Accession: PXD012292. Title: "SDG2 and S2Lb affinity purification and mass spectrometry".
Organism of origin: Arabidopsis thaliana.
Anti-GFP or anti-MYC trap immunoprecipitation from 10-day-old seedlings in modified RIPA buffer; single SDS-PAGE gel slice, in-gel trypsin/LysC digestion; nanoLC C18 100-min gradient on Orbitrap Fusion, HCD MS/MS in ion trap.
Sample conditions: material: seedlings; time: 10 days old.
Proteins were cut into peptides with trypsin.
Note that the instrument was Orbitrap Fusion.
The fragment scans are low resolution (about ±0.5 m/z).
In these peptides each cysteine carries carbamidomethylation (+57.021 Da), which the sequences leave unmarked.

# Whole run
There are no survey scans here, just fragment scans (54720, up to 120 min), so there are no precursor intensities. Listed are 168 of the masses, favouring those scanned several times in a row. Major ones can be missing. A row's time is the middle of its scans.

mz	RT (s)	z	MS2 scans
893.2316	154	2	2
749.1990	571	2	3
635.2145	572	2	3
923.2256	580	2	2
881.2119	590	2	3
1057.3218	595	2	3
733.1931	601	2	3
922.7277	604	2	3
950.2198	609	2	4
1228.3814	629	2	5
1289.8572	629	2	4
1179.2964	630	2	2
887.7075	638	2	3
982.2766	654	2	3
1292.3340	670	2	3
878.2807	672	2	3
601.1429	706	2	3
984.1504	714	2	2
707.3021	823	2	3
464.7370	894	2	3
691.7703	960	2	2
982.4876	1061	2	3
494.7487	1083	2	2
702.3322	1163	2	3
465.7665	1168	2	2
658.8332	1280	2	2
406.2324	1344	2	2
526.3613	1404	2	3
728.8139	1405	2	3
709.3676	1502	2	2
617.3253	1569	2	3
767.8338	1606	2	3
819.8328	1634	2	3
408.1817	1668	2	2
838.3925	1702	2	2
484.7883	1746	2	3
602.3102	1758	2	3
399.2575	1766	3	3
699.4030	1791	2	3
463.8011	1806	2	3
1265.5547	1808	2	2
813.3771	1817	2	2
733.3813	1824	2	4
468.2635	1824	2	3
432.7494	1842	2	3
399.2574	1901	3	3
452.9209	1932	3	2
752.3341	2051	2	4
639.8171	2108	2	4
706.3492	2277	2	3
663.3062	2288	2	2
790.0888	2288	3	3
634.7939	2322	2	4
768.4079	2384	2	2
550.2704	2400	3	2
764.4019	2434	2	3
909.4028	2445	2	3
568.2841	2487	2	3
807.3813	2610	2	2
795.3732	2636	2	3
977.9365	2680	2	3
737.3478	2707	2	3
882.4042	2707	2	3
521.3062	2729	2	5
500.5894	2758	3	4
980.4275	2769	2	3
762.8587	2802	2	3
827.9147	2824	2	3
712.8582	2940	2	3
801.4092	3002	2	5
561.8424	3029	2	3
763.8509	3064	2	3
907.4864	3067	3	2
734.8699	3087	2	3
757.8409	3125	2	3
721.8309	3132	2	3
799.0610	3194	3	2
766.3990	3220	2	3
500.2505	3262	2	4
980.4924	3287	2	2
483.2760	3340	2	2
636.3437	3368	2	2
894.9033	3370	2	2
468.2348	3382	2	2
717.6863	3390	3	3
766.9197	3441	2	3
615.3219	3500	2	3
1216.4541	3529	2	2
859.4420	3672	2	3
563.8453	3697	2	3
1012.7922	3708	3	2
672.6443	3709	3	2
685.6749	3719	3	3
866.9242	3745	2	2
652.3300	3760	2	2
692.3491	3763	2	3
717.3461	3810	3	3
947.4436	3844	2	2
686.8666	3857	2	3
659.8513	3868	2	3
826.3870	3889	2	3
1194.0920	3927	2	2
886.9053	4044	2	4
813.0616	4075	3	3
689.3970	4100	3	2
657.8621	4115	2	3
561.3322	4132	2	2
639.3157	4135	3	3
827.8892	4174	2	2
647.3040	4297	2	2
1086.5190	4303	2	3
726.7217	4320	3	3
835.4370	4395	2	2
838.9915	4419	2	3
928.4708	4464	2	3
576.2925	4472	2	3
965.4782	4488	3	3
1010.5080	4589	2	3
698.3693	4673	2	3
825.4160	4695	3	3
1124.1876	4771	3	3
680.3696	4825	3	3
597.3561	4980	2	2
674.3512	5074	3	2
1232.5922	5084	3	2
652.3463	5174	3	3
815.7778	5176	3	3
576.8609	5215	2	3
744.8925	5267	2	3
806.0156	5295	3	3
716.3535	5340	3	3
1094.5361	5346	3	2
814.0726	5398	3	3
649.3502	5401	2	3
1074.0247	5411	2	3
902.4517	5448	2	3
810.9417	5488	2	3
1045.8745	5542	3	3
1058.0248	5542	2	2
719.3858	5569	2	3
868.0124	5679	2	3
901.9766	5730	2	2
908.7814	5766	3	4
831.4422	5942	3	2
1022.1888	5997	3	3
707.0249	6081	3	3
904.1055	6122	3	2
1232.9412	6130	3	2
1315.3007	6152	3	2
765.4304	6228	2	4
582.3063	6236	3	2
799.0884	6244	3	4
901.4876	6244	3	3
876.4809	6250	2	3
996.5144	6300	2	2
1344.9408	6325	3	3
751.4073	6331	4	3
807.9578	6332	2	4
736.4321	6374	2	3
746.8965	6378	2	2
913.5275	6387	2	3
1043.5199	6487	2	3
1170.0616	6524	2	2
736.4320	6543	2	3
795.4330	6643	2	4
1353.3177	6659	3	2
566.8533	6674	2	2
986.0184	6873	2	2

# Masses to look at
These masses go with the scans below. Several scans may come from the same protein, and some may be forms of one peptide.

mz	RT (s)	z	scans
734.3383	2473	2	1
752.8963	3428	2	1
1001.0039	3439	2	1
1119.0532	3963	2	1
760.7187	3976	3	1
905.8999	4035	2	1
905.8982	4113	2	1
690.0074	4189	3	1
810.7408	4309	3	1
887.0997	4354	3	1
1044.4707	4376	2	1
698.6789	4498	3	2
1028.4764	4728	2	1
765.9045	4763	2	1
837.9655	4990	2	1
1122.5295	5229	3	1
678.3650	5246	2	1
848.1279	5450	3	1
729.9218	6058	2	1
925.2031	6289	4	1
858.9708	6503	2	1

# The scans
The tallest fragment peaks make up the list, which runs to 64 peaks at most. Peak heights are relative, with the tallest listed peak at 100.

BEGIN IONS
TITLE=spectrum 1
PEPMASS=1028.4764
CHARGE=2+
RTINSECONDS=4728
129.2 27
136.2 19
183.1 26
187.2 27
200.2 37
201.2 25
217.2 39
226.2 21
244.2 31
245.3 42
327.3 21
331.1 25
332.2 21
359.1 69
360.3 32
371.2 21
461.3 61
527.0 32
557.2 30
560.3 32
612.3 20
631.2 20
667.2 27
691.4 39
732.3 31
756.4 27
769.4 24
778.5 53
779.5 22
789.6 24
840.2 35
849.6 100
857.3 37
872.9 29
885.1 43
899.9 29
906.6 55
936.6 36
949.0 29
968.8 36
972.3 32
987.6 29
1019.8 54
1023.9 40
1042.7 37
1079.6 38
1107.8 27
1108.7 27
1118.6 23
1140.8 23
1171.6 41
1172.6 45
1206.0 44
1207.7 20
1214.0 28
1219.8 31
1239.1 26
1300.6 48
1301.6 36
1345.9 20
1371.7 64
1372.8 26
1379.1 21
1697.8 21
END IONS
Plausible peptides:
  (+26)-AFNPTQAEETYSMVTANR	0.85
What each peak is:
461.3,y4
560.3,y5
691.4,y6
778.5,y7
1042.7,y9
1171.6,y10
1300.6,y11
1371.7,y12
1697.8,y15
849.6,y15++
906.6,y16++
245.3,b2
359.1,b3
557.2,b5
756.4,b7
667.2,b6-H2O
217.2,a2
331.1,a3
1019.8,precursor-H2O++
136.2,Imm-Y
779.5,y7 isotope
1301.6,y11 isotope
1372.8,y12 isotope

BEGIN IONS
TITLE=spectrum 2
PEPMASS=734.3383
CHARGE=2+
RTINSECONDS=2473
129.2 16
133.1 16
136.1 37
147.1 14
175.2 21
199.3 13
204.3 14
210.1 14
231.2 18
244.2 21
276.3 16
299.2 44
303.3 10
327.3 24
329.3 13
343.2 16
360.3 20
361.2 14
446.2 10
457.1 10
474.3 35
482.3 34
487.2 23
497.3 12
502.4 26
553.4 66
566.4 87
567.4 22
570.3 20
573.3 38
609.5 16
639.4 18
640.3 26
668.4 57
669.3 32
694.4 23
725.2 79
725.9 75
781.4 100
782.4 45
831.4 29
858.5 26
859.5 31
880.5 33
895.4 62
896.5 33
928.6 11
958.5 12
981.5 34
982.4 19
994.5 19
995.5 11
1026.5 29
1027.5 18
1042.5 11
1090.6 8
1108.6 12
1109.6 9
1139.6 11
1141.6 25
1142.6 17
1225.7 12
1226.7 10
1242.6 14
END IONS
Plausible peptides:
  YYCTVIDAP(ox)GHR	0.70
What each peak is:
175.2,y1
482.3,y4
553.4,y5
668.4,y6
781.4,y7
880.5,y8
981.5,y9
1141.6,y10
327.3,b2
487.2,b3
570.3,b4-H2O
299.2,a2
725.2,precursor-H2O++
669.3,y6 isotope
782.4,y7 isotope
982.4,y9 isotope
1142.6,y10 isotope

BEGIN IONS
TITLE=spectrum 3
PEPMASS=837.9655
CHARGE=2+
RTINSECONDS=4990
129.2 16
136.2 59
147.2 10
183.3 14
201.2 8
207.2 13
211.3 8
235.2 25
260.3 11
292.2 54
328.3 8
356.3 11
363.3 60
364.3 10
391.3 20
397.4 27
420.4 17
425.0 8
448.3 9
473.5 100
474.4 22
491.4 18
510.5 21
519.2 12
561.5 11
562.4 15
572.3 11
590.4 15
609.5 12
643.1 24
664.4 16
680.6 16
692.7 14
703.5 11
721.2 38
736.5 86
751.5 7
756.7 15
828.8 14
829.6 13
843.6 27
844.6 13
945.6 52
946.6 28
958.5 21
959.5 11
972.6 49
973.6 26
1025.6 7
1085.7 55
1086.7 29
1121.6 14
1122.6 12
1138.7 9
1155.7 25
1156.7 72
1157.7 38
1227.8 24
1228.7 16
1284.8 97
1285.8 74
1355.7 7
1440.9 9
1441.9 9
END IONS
Plausible peptides:
  YAGVGAAIEYAVLHLK	0.99
What each peak is:
147.2,y1
260.3,y2
397.4,y3
510.5,y4
609.5,y5
680.6,y6
843.6,y7
972.6,y8
1085.7,y9
1156.7,y10
1227.8,y11
1284.8,y12
643.1,y12++
692.7,y13++
1440.9,y14
721.2,y14++
756.7,y15++
235.2,b2
292.2,b3
391.3,b4
448.3,b5
519.2,b6
590.4,b7
703.5,b8
129.2,y1-H2O
1138.7,y10-H2O
572.3,b7-H2O
207.2,a2
363.3,a4
420.4,a5
491.4,a6
562.4,a7
844.6,y7 isotope
973.6,y8 isotope
1086.7,y9 isotope
1157.7,y10 isotope
1228.7,y11 isotope
1285.8,y12 isotope
1441.9,y14 isotope

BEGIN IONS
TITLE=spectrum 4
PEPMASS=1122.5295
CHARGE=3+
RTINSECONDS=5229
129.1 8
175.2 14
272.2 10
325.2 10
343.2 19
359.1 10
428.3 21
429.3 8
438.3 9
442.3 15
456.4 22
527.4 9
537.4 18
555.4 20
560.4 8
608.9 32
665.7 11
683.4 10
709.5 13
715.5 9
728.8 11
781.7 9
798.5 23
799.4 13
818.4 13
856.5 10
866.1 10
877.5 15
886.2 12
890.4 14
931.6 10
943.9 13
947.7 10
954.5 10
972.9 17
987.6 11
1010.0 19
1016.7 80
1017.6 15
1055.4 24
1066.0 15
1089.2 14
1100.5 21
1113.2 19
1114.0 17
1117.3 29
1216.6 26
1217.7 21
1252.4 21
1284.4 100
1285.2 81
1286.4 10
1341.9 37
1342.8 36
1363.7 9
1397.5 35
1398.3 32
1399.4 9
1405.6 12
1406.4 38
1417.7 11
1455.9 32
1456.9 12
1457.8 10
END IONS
Plausible peptides:
  LGTALVQDPQM(ox)SPFLDAFSNPETAEHFTER as its M+1 isotope	0.40
  LGTALVQDPQ(deam)M(ox)SPFLDAFSNPETAEHFTER	0.20
  LGTALVQDPQM(ox)SPFLDAFSN(deam)PETAEHFTER	0.10
What each peak is under the best match:
175.2,y1
560.4,y9++
1216.6,y10
608.9,y10++
1417.7,y12
709.5,y12++
781.7,y20+++
1284.4,y22++
1341.9,y23++
1405.6,y24++
272.2,b3
343.2,b4
456.4,b5
555.4,b6
683.4,b7
798.5,b8
1089.2,y19-H2O++
325.2,b4-H2O
438.3,b5-H2O
537.4,b6-H2O
877.5,b9-H2O
1398.3,b26-H2O++
428.3,a5
527.4,a6
818.4,y6 or y14++
856.5,b16-H2O++ or y22+++
799.4,b8 isotope
1217.7,y10 isotope

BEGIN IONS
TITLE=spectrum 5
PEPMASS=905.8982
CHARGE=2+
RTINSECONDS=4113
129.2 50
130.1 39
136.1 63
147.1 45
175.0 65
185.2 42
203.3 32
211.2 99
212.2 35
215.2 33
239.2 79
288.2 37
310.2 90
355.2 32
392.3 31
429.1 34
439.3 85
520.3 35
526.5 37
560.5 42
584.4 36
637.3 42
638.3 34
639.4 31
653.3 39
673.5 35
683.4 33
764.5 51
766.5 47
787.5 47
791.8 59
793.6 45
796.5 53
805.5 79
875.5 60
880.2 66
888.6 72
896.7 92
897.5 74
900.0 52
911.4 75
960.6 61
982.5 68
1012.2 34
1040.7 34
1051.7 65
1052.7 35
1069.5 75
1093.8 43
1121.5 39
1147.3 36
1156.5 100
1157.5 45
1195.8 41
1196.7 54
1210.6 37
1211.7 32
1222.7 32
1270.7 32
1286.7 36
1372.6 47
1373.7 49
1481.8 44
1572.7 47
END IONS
Plausible peptides:
  (+26)-VLAESESSAFEDQCGR	0.85
What each peak is:
175.0,y1
392.3,y3
520.3,y4
764.5,y6
911.4,y7
982.5,y8
1069.5,y9
1156.5,y10
1372.6,y12
1572.7,y14
239.2,b2
310.2,b3
439.3,b4
637.3,b6-H2O
211.2,a2
896.7,precursor-H2O++
1157.5,y10 isotope
1373.7,y12 isotope

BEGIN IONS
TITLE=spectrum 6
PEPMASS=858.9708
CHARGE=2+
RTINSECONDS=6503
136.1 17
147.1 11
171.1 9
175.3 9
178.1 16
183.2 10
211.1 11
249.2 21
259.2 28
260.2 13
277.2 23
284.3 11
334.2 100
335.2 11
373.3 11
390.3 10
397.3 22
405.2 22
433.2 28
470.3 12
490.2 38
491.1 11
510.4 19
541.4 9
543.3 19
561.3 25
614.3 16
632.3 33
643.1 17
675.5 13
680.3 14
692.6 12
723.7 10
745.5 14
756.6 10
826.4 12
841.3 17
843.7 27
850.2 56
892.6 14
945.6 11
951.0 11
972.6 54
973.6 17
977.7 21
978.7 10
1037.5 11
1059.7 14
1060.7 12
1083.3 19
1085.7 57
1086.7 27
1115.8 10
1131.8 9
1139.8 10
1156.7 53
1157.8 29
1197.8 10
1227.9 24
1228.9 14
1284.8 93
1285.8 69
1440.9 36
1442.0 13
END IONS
Against scan 3, the neutral mass is about 42.01 Da heavier. The peaks in common include that scan's y9, y10, y11, y12, y12++, y13++, y14 and y15++. Shifted by that mass: scan 3's b2 to 277.2, b3 to 334.2, b4 to 433.2, b5 to 490.2, b6 to 561.3.
Plausible peptides:
  (ac)-YAGVGAAIEYAVLHLK	0.90
What each peak is:
147.1,y1
260.2,y2
397.3,y3
510.4,y4
843.7,y7
972.6,y8
1085.7,y9
1156.7,y10
1227.9,y11
1284.8,y12
643.1,y12++
692.6,y13++
1440.9,y14
756.6,y15++
277.2,b2
334.2,b3
433.2,b4
490.2,b5
561.3,b6
632.3,b7
745.5,b8
1037.5,b10
259.2,b2-H2O
543.3,b6-H2O
614.3,b7-H2O
178.1,a1
249.2,a2
405.2,a4
850.2,precursor-H2O++
136.1,Imm-Y
491.1,b5 isotope
973.6,y8 isotope
1086.7,y9 isotope
1157.8,y10 isotope
1228.9,y11 isotope
1285.8,y12 isotope
1442.0,y14 isotope

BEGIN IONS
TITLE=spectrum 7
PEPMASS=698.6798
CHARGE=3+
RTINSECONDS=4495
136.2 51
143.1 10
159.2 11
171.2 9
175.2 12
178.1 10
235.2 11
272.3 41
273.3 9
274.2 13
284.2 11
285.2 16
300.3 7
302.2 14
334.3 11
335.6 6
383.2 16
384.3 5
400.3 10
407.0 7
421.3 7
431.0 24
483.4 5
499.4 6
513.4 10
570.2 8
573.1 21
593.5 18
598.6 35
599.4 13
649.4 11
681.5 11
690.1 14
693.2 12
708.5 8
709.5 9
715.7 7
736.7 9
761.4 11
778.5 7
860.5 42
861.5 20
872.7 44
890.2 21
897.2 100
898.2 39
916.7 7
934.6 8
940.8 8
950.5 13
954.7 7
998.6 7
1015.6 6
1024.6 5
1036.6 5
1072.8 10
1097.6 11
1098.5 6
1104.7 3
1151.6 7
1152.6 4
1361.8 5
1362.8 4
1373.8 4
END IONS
Plausible peptides:
  (ac)-VCPSHVLDFHPGDAFVVR	0.35
What each peak is:
175.2,y1
860.5,y8
431.0,y8++
499.4,y9++
573.1,y10++
736.7,y13++
897.2,y16++
598.6,y16+++
302.2,b2
950.5,b8
1097.6,b9
284.2,b2-H2O
274.2,y2 or a2
1098.5,b9 isotope

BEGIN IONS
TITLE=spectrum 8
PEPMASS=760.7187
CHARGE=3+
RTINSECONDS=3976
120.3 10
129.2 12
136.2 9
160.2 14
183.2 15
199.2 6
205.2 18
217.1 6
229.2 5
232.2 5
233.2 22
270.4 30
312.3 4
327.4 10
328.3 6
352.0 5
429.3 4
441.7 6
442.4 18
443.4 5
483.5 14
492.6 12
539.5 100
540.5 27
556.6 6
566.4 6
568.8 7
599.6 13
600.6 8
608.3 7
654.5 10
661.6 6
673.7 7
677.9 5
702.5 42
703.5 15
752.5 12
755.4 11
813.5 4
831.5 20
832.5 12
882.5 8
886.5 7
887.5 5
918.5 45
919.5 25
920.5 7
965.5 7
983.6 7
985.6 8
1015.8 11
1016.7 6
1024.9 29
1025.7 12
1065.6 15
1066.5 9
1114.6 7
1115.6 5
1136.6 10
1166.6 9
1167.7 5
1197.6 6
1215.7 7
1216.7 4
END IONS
Plausible peptides:
  MTPTKPMVVETFSEYPPLGR	0.99
What each peak is:
232.2,y2
442.4,y4
539.5,y5
270.4,y5++
702.5,y6
831.5,y7
918.5,y8
1065.6,y9
1166.6,y10
1024.9,y18++
233.2,b2
886.5,b8
985.6,b9
1114.6,b10
1215.7,b11
608.3,b11++
1015.8,y18-H2O++
312.3,b3-H2O
1197.6,b11-H2O
599.6,b11-H2O++
205.2,a2
120.3,Imm-F
136.2,Imm-Y
443.4,y4 isotope
540.5,y5 isotope
703.5,y6 isotope
832.5,y7 isotope
887.5,b8 isotope
919.5,y8 isotope
1066.5,y9 isotope
1115.6,b10 isotope
1167.7,y10 isotope
1216.7,b11 isotope

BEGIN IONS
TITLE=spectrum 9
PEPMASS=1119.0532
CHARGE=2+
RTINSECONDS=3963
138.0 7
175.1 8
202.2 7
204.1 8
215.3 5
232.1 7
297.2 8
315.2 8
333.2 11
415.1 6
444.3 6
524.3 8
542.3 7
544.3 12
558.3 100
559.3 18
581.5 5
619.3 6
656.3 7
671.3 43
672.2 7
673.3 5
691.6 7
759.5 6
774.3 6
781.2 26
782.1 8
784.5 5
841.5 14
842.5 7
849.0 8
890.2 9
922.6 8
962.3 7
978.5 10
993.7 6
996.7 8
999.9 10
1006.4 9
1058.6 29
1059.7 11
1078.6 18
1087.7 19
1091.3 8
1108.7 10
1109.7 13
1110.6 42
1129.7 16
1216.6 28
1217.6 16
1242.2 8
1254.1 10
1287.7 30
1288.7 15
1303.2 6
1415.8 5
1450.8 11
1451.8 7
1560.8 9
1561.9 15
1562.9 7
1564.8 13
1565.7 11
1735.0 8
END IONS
Plausible peptides:
  NSISTGINYASAGCGILPQTGR	0.99
What each peak is:
175.1,y1
232.1,y2
333.2,y3
558.3,y5
671.3,y6
784.5,y7
841.5,y8
1058.6,y10
1129.7,y11
1216.6,y12
1287.7,y13
1450.8,y14
1564.8,y15
1735.0,y17
962.3,y19++
202.2,b2
315.2,b3
1108.7,b11
215.3,y2-NH3
444.3,y4-NH3
297.2,b3-H2O
542.3,b6-H2O
656.3,b7-NH3
759.5,a8
922.6,a9
559.3,y5 isotope
672.2,y6 isotope
842.5,y8 isotope
1059.7,y10 isotope
1217.6,y12 isotope
1288.7,y13 isotope
1451.8,y14 isotope
1565.7,y15 isotope

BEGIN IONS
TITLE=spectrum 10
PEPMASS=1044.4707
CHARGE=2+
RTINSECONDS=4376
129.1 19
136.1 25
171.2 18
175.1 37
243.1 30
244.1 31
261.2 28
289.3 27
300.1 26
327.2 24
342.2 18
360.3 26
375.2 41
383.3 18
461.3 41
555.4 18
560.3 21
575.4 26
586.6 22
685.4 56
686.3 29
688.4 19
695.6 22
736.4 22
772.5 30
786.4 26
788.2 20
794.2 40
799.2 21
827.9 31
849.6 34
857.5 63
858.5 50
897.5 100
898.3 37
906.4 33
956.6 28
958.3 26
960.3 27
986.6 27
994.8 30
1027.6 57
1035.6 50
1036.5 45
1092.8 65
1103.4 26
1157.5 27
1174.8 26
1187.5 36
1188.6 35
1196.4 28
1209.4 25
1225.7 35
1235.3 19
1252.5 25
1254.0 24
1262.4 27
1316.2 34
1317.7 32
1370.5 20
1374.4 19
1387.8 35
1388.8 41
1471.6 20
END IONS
Plausible peptides:
  (ac)-AFNPTQAEETYSM(ox)VTANR	0.85
What each peak is:
175.1,y1
289.3,y2
360.3,y3
461.3,y4
560.3,y5
794.2,y7
1187.5,y10
1387.8,y12
857.5,y15++
261.2,b2
375.2,b3
772.5,b7
342.2,y3-H2O
1370.5,y12-NH3
243.1,b2-H2O
555.4,b5-H2O
1035.6,precursor-H2O++
136.1,Imm-Y

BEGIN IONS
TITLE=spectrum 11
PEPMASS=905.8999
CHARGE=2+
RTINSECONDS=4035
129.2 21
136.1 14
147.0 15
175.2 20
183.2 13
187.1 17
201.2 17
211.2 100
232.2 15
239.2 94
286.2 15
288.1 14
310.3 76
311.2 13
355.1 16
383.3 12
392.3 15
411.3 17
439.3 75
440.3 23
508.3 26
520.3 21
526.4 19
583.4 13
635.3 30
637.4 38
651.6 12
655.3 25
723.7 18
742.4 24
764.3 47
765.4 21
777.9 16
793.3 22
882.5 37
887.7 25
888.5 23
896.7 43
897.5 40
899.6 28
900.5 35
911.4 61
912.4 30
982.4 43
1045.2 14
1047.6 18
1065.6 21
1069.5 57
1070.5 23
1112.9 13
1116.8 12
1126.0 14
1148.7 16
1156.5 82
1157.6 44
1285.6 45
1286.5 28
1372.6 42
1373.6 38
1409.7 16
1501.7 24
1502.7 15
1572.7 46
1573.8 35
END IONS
Same precursor as scan 5. The peaks in common include that scan's y4, y6, y7, y8, y9, y10, y12 and y14.
Plausible peptides:
  (+26)-VLAESESSAFEDQCGR	0.85
What each peak is:
175.2,y1
232.2,y2
392.3,y3
520.3,y4
635.3,y5
764.3,y6
911.4,y7
982.4,y8
1069.5,y9
1156.5,y10
1285.6,y11
1372.6,y12
1501.7,y13
1572.7,y14
239.2,b2
310.3,b3
439.3,b4
526.4,b5
655.3,b6
742.4,b7
900.5,b9
1047.6,b10
777.9,y14-H2O++
508.3,b5-H2O
637.4,b6-H2O
882.5,b9-H2O
211.2,a2
411.3,a4
896.7,precursor-H2O++
440.3,b4 isotope
765.4,y6 isotope
912.4,y7 isotope
1070.5,y9 isotope
1157.6,y10 isotope
1286.5,y11 isotope
1373.6,y12 isotope
1502.7,y13 isotope
1573.8,y14 isotope

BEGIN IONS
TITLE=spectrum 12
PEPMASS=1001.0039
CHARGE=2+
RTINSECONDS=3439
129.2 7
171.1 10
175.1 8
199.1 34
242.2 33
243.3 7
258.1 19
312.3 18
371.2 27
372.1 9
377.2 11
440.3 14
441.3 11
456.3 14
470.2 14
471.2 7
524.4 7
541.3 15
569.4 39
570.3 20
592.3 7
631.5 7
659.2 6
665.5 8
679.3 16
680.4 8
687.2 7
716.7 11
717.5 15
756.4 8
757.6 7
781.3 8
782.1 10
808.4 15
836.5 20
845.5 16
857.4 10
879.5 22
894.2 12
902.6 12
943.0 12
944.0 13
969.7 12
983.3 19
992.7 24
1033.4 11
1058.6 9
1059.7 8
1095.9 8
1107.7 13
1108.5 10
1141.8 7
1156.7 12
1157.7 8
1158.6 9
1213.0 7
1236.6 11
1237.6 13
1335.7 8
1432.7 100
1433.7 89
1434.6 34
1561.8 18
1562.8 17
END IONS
Plausible peptides:
  VVIQEPVEDLAESSQTEK	0.99
What each peak is:
377.2,y3
592.3,y5
679.3,y6
808.4,y7
879.5,y8
1107.7,y10
1236.6,y11
1335.7,y12
1432.7,y13
1561.8,y14
781.3,y14++
845.5,y15++
199.1,b2
312.3,b3
440.3,b4
569.4,b5
129.2,y1-H2O
659.2,y12-H2O++
836.5,y15-H2O++
171.1,a2
541.3,a5
680.4,y6 isotope
1108.5,y10 isotope
1433.7,y13 isotope
1562.8,y14 isotope

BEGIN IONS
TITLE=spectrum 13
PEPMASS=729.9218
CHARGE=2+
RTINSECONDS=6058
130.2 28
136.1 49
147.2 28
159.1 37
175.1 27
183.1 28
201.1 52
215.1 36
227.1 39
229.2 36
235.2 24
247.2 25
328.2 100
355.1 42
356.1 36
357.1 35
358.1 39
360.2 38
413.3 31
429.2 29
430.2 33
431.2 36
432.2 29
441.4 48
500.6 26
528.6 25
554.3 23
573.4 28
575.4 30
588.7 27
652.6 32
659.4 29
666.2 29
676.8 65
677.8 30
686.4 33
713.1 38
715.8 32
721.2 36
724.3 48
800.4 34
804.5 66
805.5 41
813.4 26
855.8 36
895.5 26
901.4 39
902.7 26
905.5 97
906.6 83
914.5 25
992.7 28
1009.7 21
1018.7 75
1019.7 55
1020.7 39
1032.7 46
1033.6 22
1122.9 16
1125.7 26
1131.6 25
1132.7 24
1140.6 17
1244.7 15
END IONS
Plausible peptides:
  VDLLITPNFIWK	0.99
What each peak is:
147.2,y1
804.5,y6
905.5,y7
1018.7,y8
1131.6,y9
1244.7,y10
215.1,b2
328.2,b3
441.4,b4
554.3,b5
130.2,y1-NH3
429.2,y3-NH3
575.4,y4-H2O
721.2,precursor-H2O++
159.1,Imm-W
805.5,y6 isotope
1019.7,y8 isotope

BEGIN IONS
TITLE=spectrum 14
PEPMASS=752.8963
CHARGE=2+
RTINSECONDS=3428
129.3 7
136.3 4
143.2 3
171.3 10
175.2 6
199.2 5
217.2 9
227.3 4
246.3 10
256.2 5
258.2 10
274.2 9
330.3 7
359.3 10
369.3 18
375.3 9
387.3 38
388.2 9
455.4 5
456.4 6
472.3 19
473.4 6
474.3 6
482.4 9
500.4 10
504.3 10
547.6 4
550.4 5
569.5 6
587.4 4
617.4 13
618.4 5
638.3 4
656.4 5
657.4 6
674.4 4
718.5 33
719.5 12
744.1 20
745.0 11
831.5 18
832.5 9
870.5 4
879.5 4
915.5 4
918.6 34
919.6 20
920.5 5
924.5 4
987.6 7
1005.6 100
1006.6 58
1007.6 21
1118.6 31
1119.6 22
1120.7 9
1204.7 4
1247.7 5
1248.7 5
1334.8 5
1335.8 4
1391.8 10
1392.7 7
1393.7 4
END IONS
Plausible peptides:
  IGSEISSLTLEEAR	0.99
What each peak is:
175.2,y1
246.3,y2
375.3,y3
504.3,y4
617.4,y5
718.5,y6
831.5,y7
918.6,y8
1005.6,y9
1118.6,y10
1247.7,y11
1334.8,y12
1391.8,y13
171.3,b2
258.2,b3
387.3,b4
500.4,b5
587.4,b6
674.4,b7
987.6,y9-H2O
369.3,b4-H2O
482.4,b5-H2O
569.5,b6-H2O
656.4,b7-H2O
657.4,b7-NH3
870.5,b9-H2O
143.2,a2
359.3,a4
472.3,a5
744.1,precursor-H2O++
388.2,b4 isotope
618.4,y5 isotope
719.5,y6 isotope
832.5,y7 isotope
919.6,y8 isotope
1006.6,y9 isotope
1119.6,y10 isotope
1248.7,y11 isotope
1335.8,y12 isotope
1392.7,y13 isotope

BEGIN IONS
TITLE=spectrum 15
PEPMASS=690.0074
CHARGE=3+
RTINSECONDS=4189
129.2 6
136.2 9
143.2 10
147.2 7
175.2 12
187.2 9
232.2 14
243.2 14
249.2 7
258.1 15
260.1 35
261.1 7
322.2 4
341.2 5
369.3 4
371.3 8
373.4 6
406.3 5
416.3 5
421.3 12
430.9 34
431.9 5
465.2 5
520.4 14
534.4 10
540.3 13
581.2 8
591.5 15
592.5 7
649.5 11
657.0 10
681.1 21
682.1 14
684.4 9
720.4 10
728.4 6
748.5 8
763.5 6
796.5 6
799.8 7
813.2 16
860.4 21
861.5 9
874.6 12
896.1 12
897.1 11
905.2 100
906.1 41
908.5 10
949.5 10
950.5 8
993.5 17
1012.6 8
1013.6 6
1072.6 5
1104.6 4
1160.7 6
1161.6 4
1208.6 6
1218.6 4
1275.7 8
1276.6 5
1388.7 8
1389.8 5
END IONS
Plausible peptides:
  VCPSHVLDFH(ox)PGDAFVVR	0.90
What each peak is:
175.2,y1
373.4,y3
187.2,y3++
520.4,y4
591.5,y5
763.5,y7
860.4,y8
430.9,y8++
1160.7,y10
1275.7,y11
1388.7,y12
813.2,y14++
905.2,y16++
260.1,b2
581.2,b5
908.5,b8
1208.6,b10
896.1,y16-H2O++
232.2,a2
416.3,a4
684.4,precursor-H2O+++
592.5,y5 isotope
861.5,y8 isotope
1161.6,y10 isotope
1276.6,y11 isotope
1389.8,y12 isotope

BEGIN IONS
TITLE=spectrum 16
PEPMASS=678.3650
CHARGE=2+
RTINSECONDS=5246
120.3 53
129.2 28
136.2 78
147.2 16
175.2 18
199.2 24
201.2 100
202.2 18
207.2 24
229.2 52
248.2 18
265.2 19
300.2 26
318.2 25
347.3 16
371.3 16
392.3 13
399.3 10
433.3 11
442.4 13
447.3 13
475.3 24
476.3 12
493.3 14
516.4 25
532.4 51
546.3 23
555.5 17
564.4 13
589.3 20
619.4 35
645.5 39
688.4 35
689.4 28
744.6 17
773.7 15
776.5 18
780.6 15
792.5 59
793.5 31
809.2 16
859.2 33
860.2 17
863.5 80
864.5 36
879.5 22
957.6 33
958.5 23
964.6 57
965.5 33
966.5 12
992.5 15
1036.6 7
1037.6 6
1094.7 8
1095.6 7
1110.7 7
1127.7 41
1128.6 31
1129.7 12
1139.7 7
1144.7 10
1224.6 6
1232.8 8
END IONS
Plausible peptides:
  DIYTAFIGQVTK	0.99
What each peak is:
147.2,y1
248.2,y2
347.3,y3
532.4,y5
645.5,y6
792.5,y7
863.5,y8
964.6,y9
1127.7,y10
229.2,b2
392.3,b3
493.3,b4
129.2,y1-H2O
1110.7,y10-NH3
555.5,y10-H2O++
546.3,b5-H2O
992.5,b9-NH3
201.2,a2
475.3,y4 or b4-H2O
564.4,b5 or y10++
120.3,Imm-F
136.2,Imm-Y
793.5,y7 isotope
864.5,y8 isotope
965.5,y9 isotope
1128.6,y10 isotope

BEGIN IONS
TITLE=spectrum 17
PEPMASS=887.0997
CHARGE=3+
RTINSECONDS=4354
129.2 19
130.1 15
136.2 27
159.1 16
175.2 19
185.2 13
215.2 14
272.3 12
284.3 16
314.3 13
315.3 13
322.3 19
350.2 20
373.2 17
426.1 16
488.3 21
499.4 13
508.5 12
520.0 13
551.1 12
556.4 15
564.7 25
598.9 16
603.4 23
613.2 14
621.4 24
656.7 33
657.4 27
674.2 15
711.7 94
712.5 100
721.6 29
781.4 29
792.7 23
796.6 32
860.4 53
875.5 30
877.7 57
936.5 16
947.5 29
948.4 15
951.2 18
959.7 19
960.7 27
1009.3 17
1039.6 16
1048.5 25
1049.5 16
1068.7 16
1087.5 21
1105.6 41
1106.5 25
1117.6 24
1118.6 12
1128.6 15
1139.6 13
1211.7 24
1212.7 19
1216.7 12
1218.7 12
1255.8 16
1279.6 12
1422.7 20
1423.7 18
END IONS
Plausible peptides:
  QPDHVM(ox)QYLLAELGTSGSLDGQQR	0.99
What each peak is:
175.2,y1
488.3,y4
603.4,y5
860.4,y8
947.5,y9
1048.5,y10
1105.6,y11
1218.7,y12
674.2,y13++
508.5,b8++
1128.6,b9
564.7,b9++
621.4,b10++
656.7,b11++
721.6,b12++
1087.5,y11-H2O
959.7,y18-H2O++
712.5,b12-H2O++
136.2,Imm-Y
948.4,y9 isotope
1049.5,y10 isotope
1106.5,y11 isotope

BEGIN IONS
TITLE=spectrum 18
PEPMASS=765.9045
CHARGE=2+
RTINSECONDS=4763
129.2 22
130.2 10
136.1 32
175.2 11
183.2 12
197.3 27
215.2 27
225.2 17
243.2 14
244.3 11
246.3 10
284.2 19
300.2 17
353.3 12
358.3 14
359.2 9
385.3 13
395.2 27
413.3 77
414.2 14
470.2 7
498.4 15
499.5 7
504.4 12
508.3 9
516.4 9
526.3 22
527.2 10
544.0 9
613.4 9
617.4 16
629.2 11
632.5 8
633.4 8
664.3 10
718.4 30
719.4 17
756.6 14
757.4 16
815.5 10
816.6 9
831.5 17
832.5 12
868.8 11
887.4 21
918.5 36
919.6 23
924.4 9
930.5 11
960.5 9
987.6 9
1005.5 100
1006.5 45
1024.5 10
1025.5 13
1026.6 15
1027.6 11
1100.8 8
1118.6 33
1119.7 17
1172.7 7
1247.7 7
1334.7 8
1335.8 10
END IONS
Relative to scan 14, this peptide measures about 26.02 Da heavier. Recurring here: scan 14's y5, y6, y7, y8, y9, y10, y11 and y12. Moved by the same mass: scan 14's b2 to 197.3, b3 to 284.2, b4 to 413.3, b5 to 526.3, b6 to 613.4.
Plausible peptides:
  (+26)-IGSEISSLTLEEAR	0.85
What each peak is:
175.2,y1
246.3,y2
504.4,y4
617.4,y5
718.4,y6
831.5,y7
918.5,y8
1005.5,y9
1118.6,y10
1247.7,y11
1334.7,y12
197.3,b2
284.2,b3
413.3,b4
526.3,b5
613.4,b6
358.3,y3-NH3
1100.8,y10-H2O
395.2,b4-H2O
508.3,b5-H2O
385.3,a4
498.4,a5
414.2,b4 isotope
527.2,b5 isotope
719.4,y6 isotope
919.6,y8 isotope
1006.5,y9 isotope
1119.7,y10 isotope

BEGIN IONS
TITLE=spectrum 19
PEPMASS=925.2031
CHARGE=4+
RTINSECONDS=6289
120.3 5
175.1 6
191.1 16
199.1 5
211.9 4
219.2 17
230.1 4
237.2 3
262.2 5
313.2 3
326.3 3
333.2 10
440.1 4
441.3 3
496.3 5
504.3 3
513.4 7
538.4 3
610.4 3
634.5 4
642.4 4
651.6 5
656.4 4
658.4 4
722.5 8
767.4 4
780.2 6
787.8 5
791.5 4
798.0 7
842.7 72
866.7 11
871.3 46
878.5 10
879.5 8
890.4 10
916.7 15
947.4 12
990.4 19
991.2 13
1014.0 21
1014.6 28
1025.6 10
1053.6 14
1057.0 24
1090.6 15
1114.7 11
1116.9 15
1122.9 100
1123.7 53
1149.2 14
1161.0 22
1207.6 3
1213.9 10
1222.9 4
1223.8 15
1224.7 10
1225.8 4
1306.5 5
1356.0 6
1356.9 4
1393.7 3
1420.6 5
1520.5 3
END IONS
Plausible peptides:
  AFNPTQAEETYSMVTANRFWSQIFGVAFSNKR	0.98
What each peak is:
175.1,y1
504.3,y4
651.6,y5
326.3,y5++
722.5,y6
878.5,y8
1025.6,y9
1014.6,y17++
1114.7,y19++
1223.8,y21++
1356.0,y23++
947.4,y24+++
990.4,y25+++
1520.5,y26++
1014.0,y26+++
1090.6,y28+++
1122.9,y29+++
1161.0,y30+++
219.2,b2
333.2,b3
871.3,b16++
642.4,b6-NH3
1207.6,b21-H2O++
191.1,a2
1057.0,y27+++ or y18-NH3++
120.3,Imm-F

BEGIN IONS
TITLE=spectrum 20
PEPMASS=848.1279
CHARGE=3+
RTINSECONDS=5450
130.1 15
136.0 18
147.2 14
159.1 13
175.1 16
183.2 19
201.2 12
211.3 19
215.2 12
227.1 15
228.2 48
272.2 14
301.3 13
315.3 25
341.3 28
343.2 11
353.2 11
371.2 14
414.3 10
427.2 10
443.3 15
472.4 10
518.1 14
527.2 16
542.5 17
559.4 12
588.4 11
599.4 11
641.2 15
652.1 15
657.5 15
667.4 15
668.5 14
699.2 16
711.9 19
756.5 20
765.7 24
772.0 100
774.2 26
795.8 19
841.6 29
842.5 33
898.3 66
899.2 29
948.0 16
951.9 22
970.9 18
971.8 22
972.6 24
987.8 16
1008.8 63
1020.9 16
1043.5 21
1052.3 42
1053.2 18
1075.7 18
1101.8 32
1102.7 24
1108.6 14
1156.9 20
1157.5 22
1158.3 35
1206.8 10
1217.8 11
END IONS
Plausible peptides:
  INLWNLEISNQSFNIVDVKPAK	0.99
What each peak is:
147.2,y1
315.3,y3
443.3,y4
542.5,y5
657.5,y6
756.5,y7
1217.8,y11
774.2,y14++
951.9,y17++
1008.8,y18++
1101.8,y19++
1158.3,y20++
228.2,b2
341.3,b3
527.2,b4
641.2,b5
130.1,y1-NH3
201.2,y2-NH3
842.5,precursor-H2O+++
159.1,Imm-W

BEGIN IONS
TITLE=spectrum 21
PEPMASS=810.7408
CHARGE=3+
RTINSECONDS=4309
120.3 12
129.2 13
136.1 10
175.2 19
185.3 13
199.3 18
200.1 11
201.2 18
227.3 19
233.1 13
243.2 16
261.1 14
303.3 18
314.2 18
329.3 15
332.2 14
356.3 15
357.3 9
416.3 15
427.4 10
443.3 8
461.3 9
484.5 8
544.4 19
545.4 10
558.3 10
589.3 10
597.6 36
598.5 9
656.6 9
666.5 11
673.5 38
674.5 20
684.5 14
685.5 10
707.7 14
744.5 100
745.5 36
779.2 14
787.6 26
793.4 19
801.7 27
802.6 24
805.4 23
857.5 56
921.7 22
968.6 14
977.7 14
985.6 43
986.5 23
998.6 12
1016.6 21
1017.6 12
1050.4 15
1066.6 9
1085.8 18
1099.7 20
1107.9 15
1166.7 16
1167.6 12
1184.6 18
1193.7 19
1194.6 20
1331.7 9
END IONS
Plausible peptides:
  EMAEQIAKDPAFNQLAEQLQR	0.99
What each peak is:
175.2,y1
303.3,y2
416.3,y3
544.4,y4
673.5,y5
744.5,y6
857.5,y7
985.6,y8
1099.7,y9
921.7,y16++
1050.4,y18++
1085.8,y19++
261.1,b2
332.2,b3
461.3,b4
589.3,b5
1016.6,b9
1184.6,b11
1331.7,b12
666.5,b12++
787.6,b14++
968.6,y8-NH3
314.2,b3-H2O
233.1,a2
120.3,Imm-F
674.5,y5 isotope
745.5,y6 isotope
986.5,y8 isotope
1017.6,b9 isotope

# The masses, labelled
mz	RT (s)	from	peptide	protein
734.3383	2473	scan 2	YYCTVIDAP(ox)GHR (uncertain)	A1, if the peptide is right
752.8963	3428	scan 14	IGSEISSLTLEEAR	RPL12A (or a close relative)
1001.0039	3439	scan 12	VVIQEPVEDLAESSQTEK	EIF2B
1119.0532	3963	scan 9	NSISTGINYASAGCGILPQTGR	At2g03980
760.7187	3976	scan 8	MTPTKPMVVETFSEYPPLGR	A1
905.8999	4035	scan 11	(+26)-VLAESESSAFEDQCGR	BCA2
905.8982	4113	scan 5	(+26)-VLAESESSAFEDQCGR	BCA2
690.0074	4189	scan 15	VCPSHVLDFH(ox)PGDAFVVR	BCA2
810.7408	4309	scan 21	EMAEQIAKDPAFNQLAEQLQR	AKR2A
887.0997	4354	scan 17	QPDHVM(ox)QYLLAELGTSGSLDGQQR	EIF2B
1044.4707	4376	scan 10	(ac)-AFNPTQAEETYSM(ox)VTANR	psbD
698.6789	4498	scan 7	(ac)-VCPSHVLDFHPGDAFVVR (only a guess)	BCA2, if the peptide is right
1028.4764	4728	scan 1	(+26)-AFNPTQAEETYSMVTANR	psbD
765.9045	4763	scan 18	(+26)-IGSEISSLTLEEAR	RPL12A (or a close relative)
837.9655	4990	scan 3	YAGVGAAIEYAVLHLK	BCA2
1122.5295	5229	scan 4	LGTALVQDPQM(ox)SPFLDAFSNPETAEHFTER as its M+1 isotope (only a guess)	AKR2A, if the peptide is right
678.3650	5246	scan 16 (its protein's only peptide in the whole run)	DIYTAFIGQVTK	ALDH22A1 (rests on one peptide)
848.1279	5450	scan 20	INLWNLEISNQSFNIVDVKPAK	PP2AB1
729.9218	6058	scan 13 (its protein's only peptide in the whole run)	VDLLITPNFIWK	BRR2C (rests on one peptide)
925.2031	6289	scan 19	AFNPTQAEETYSMVTANRFWSQIFGVAFSNKR	psbD
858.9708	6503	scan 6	(ac)-YAGVGAAIEYAVLHLK	BCA2

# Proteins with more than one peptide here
- Scans 1, 10 and 19: 2 peptides of Photosystem II D2 protein (psbD, P56761). These scans cover residues 235-266 of its 353 residues.
- Scans 3, 5, 6, 11 and 15: 3 peptides of Beta carbonic anhydrase 2, chloroplastic (BCA2, P42737). These scans cover residues 167-184, 198-213 and 259-274 of its 331 residues. Scan 7 may belong here too.
- Scans 12 and 17: 2 peptides of Eukaryotic translation initiation factor 2 subunit beta (EIF2B, Q41969). These scans cover residues 29-46 and 173-196 of its 268 residues.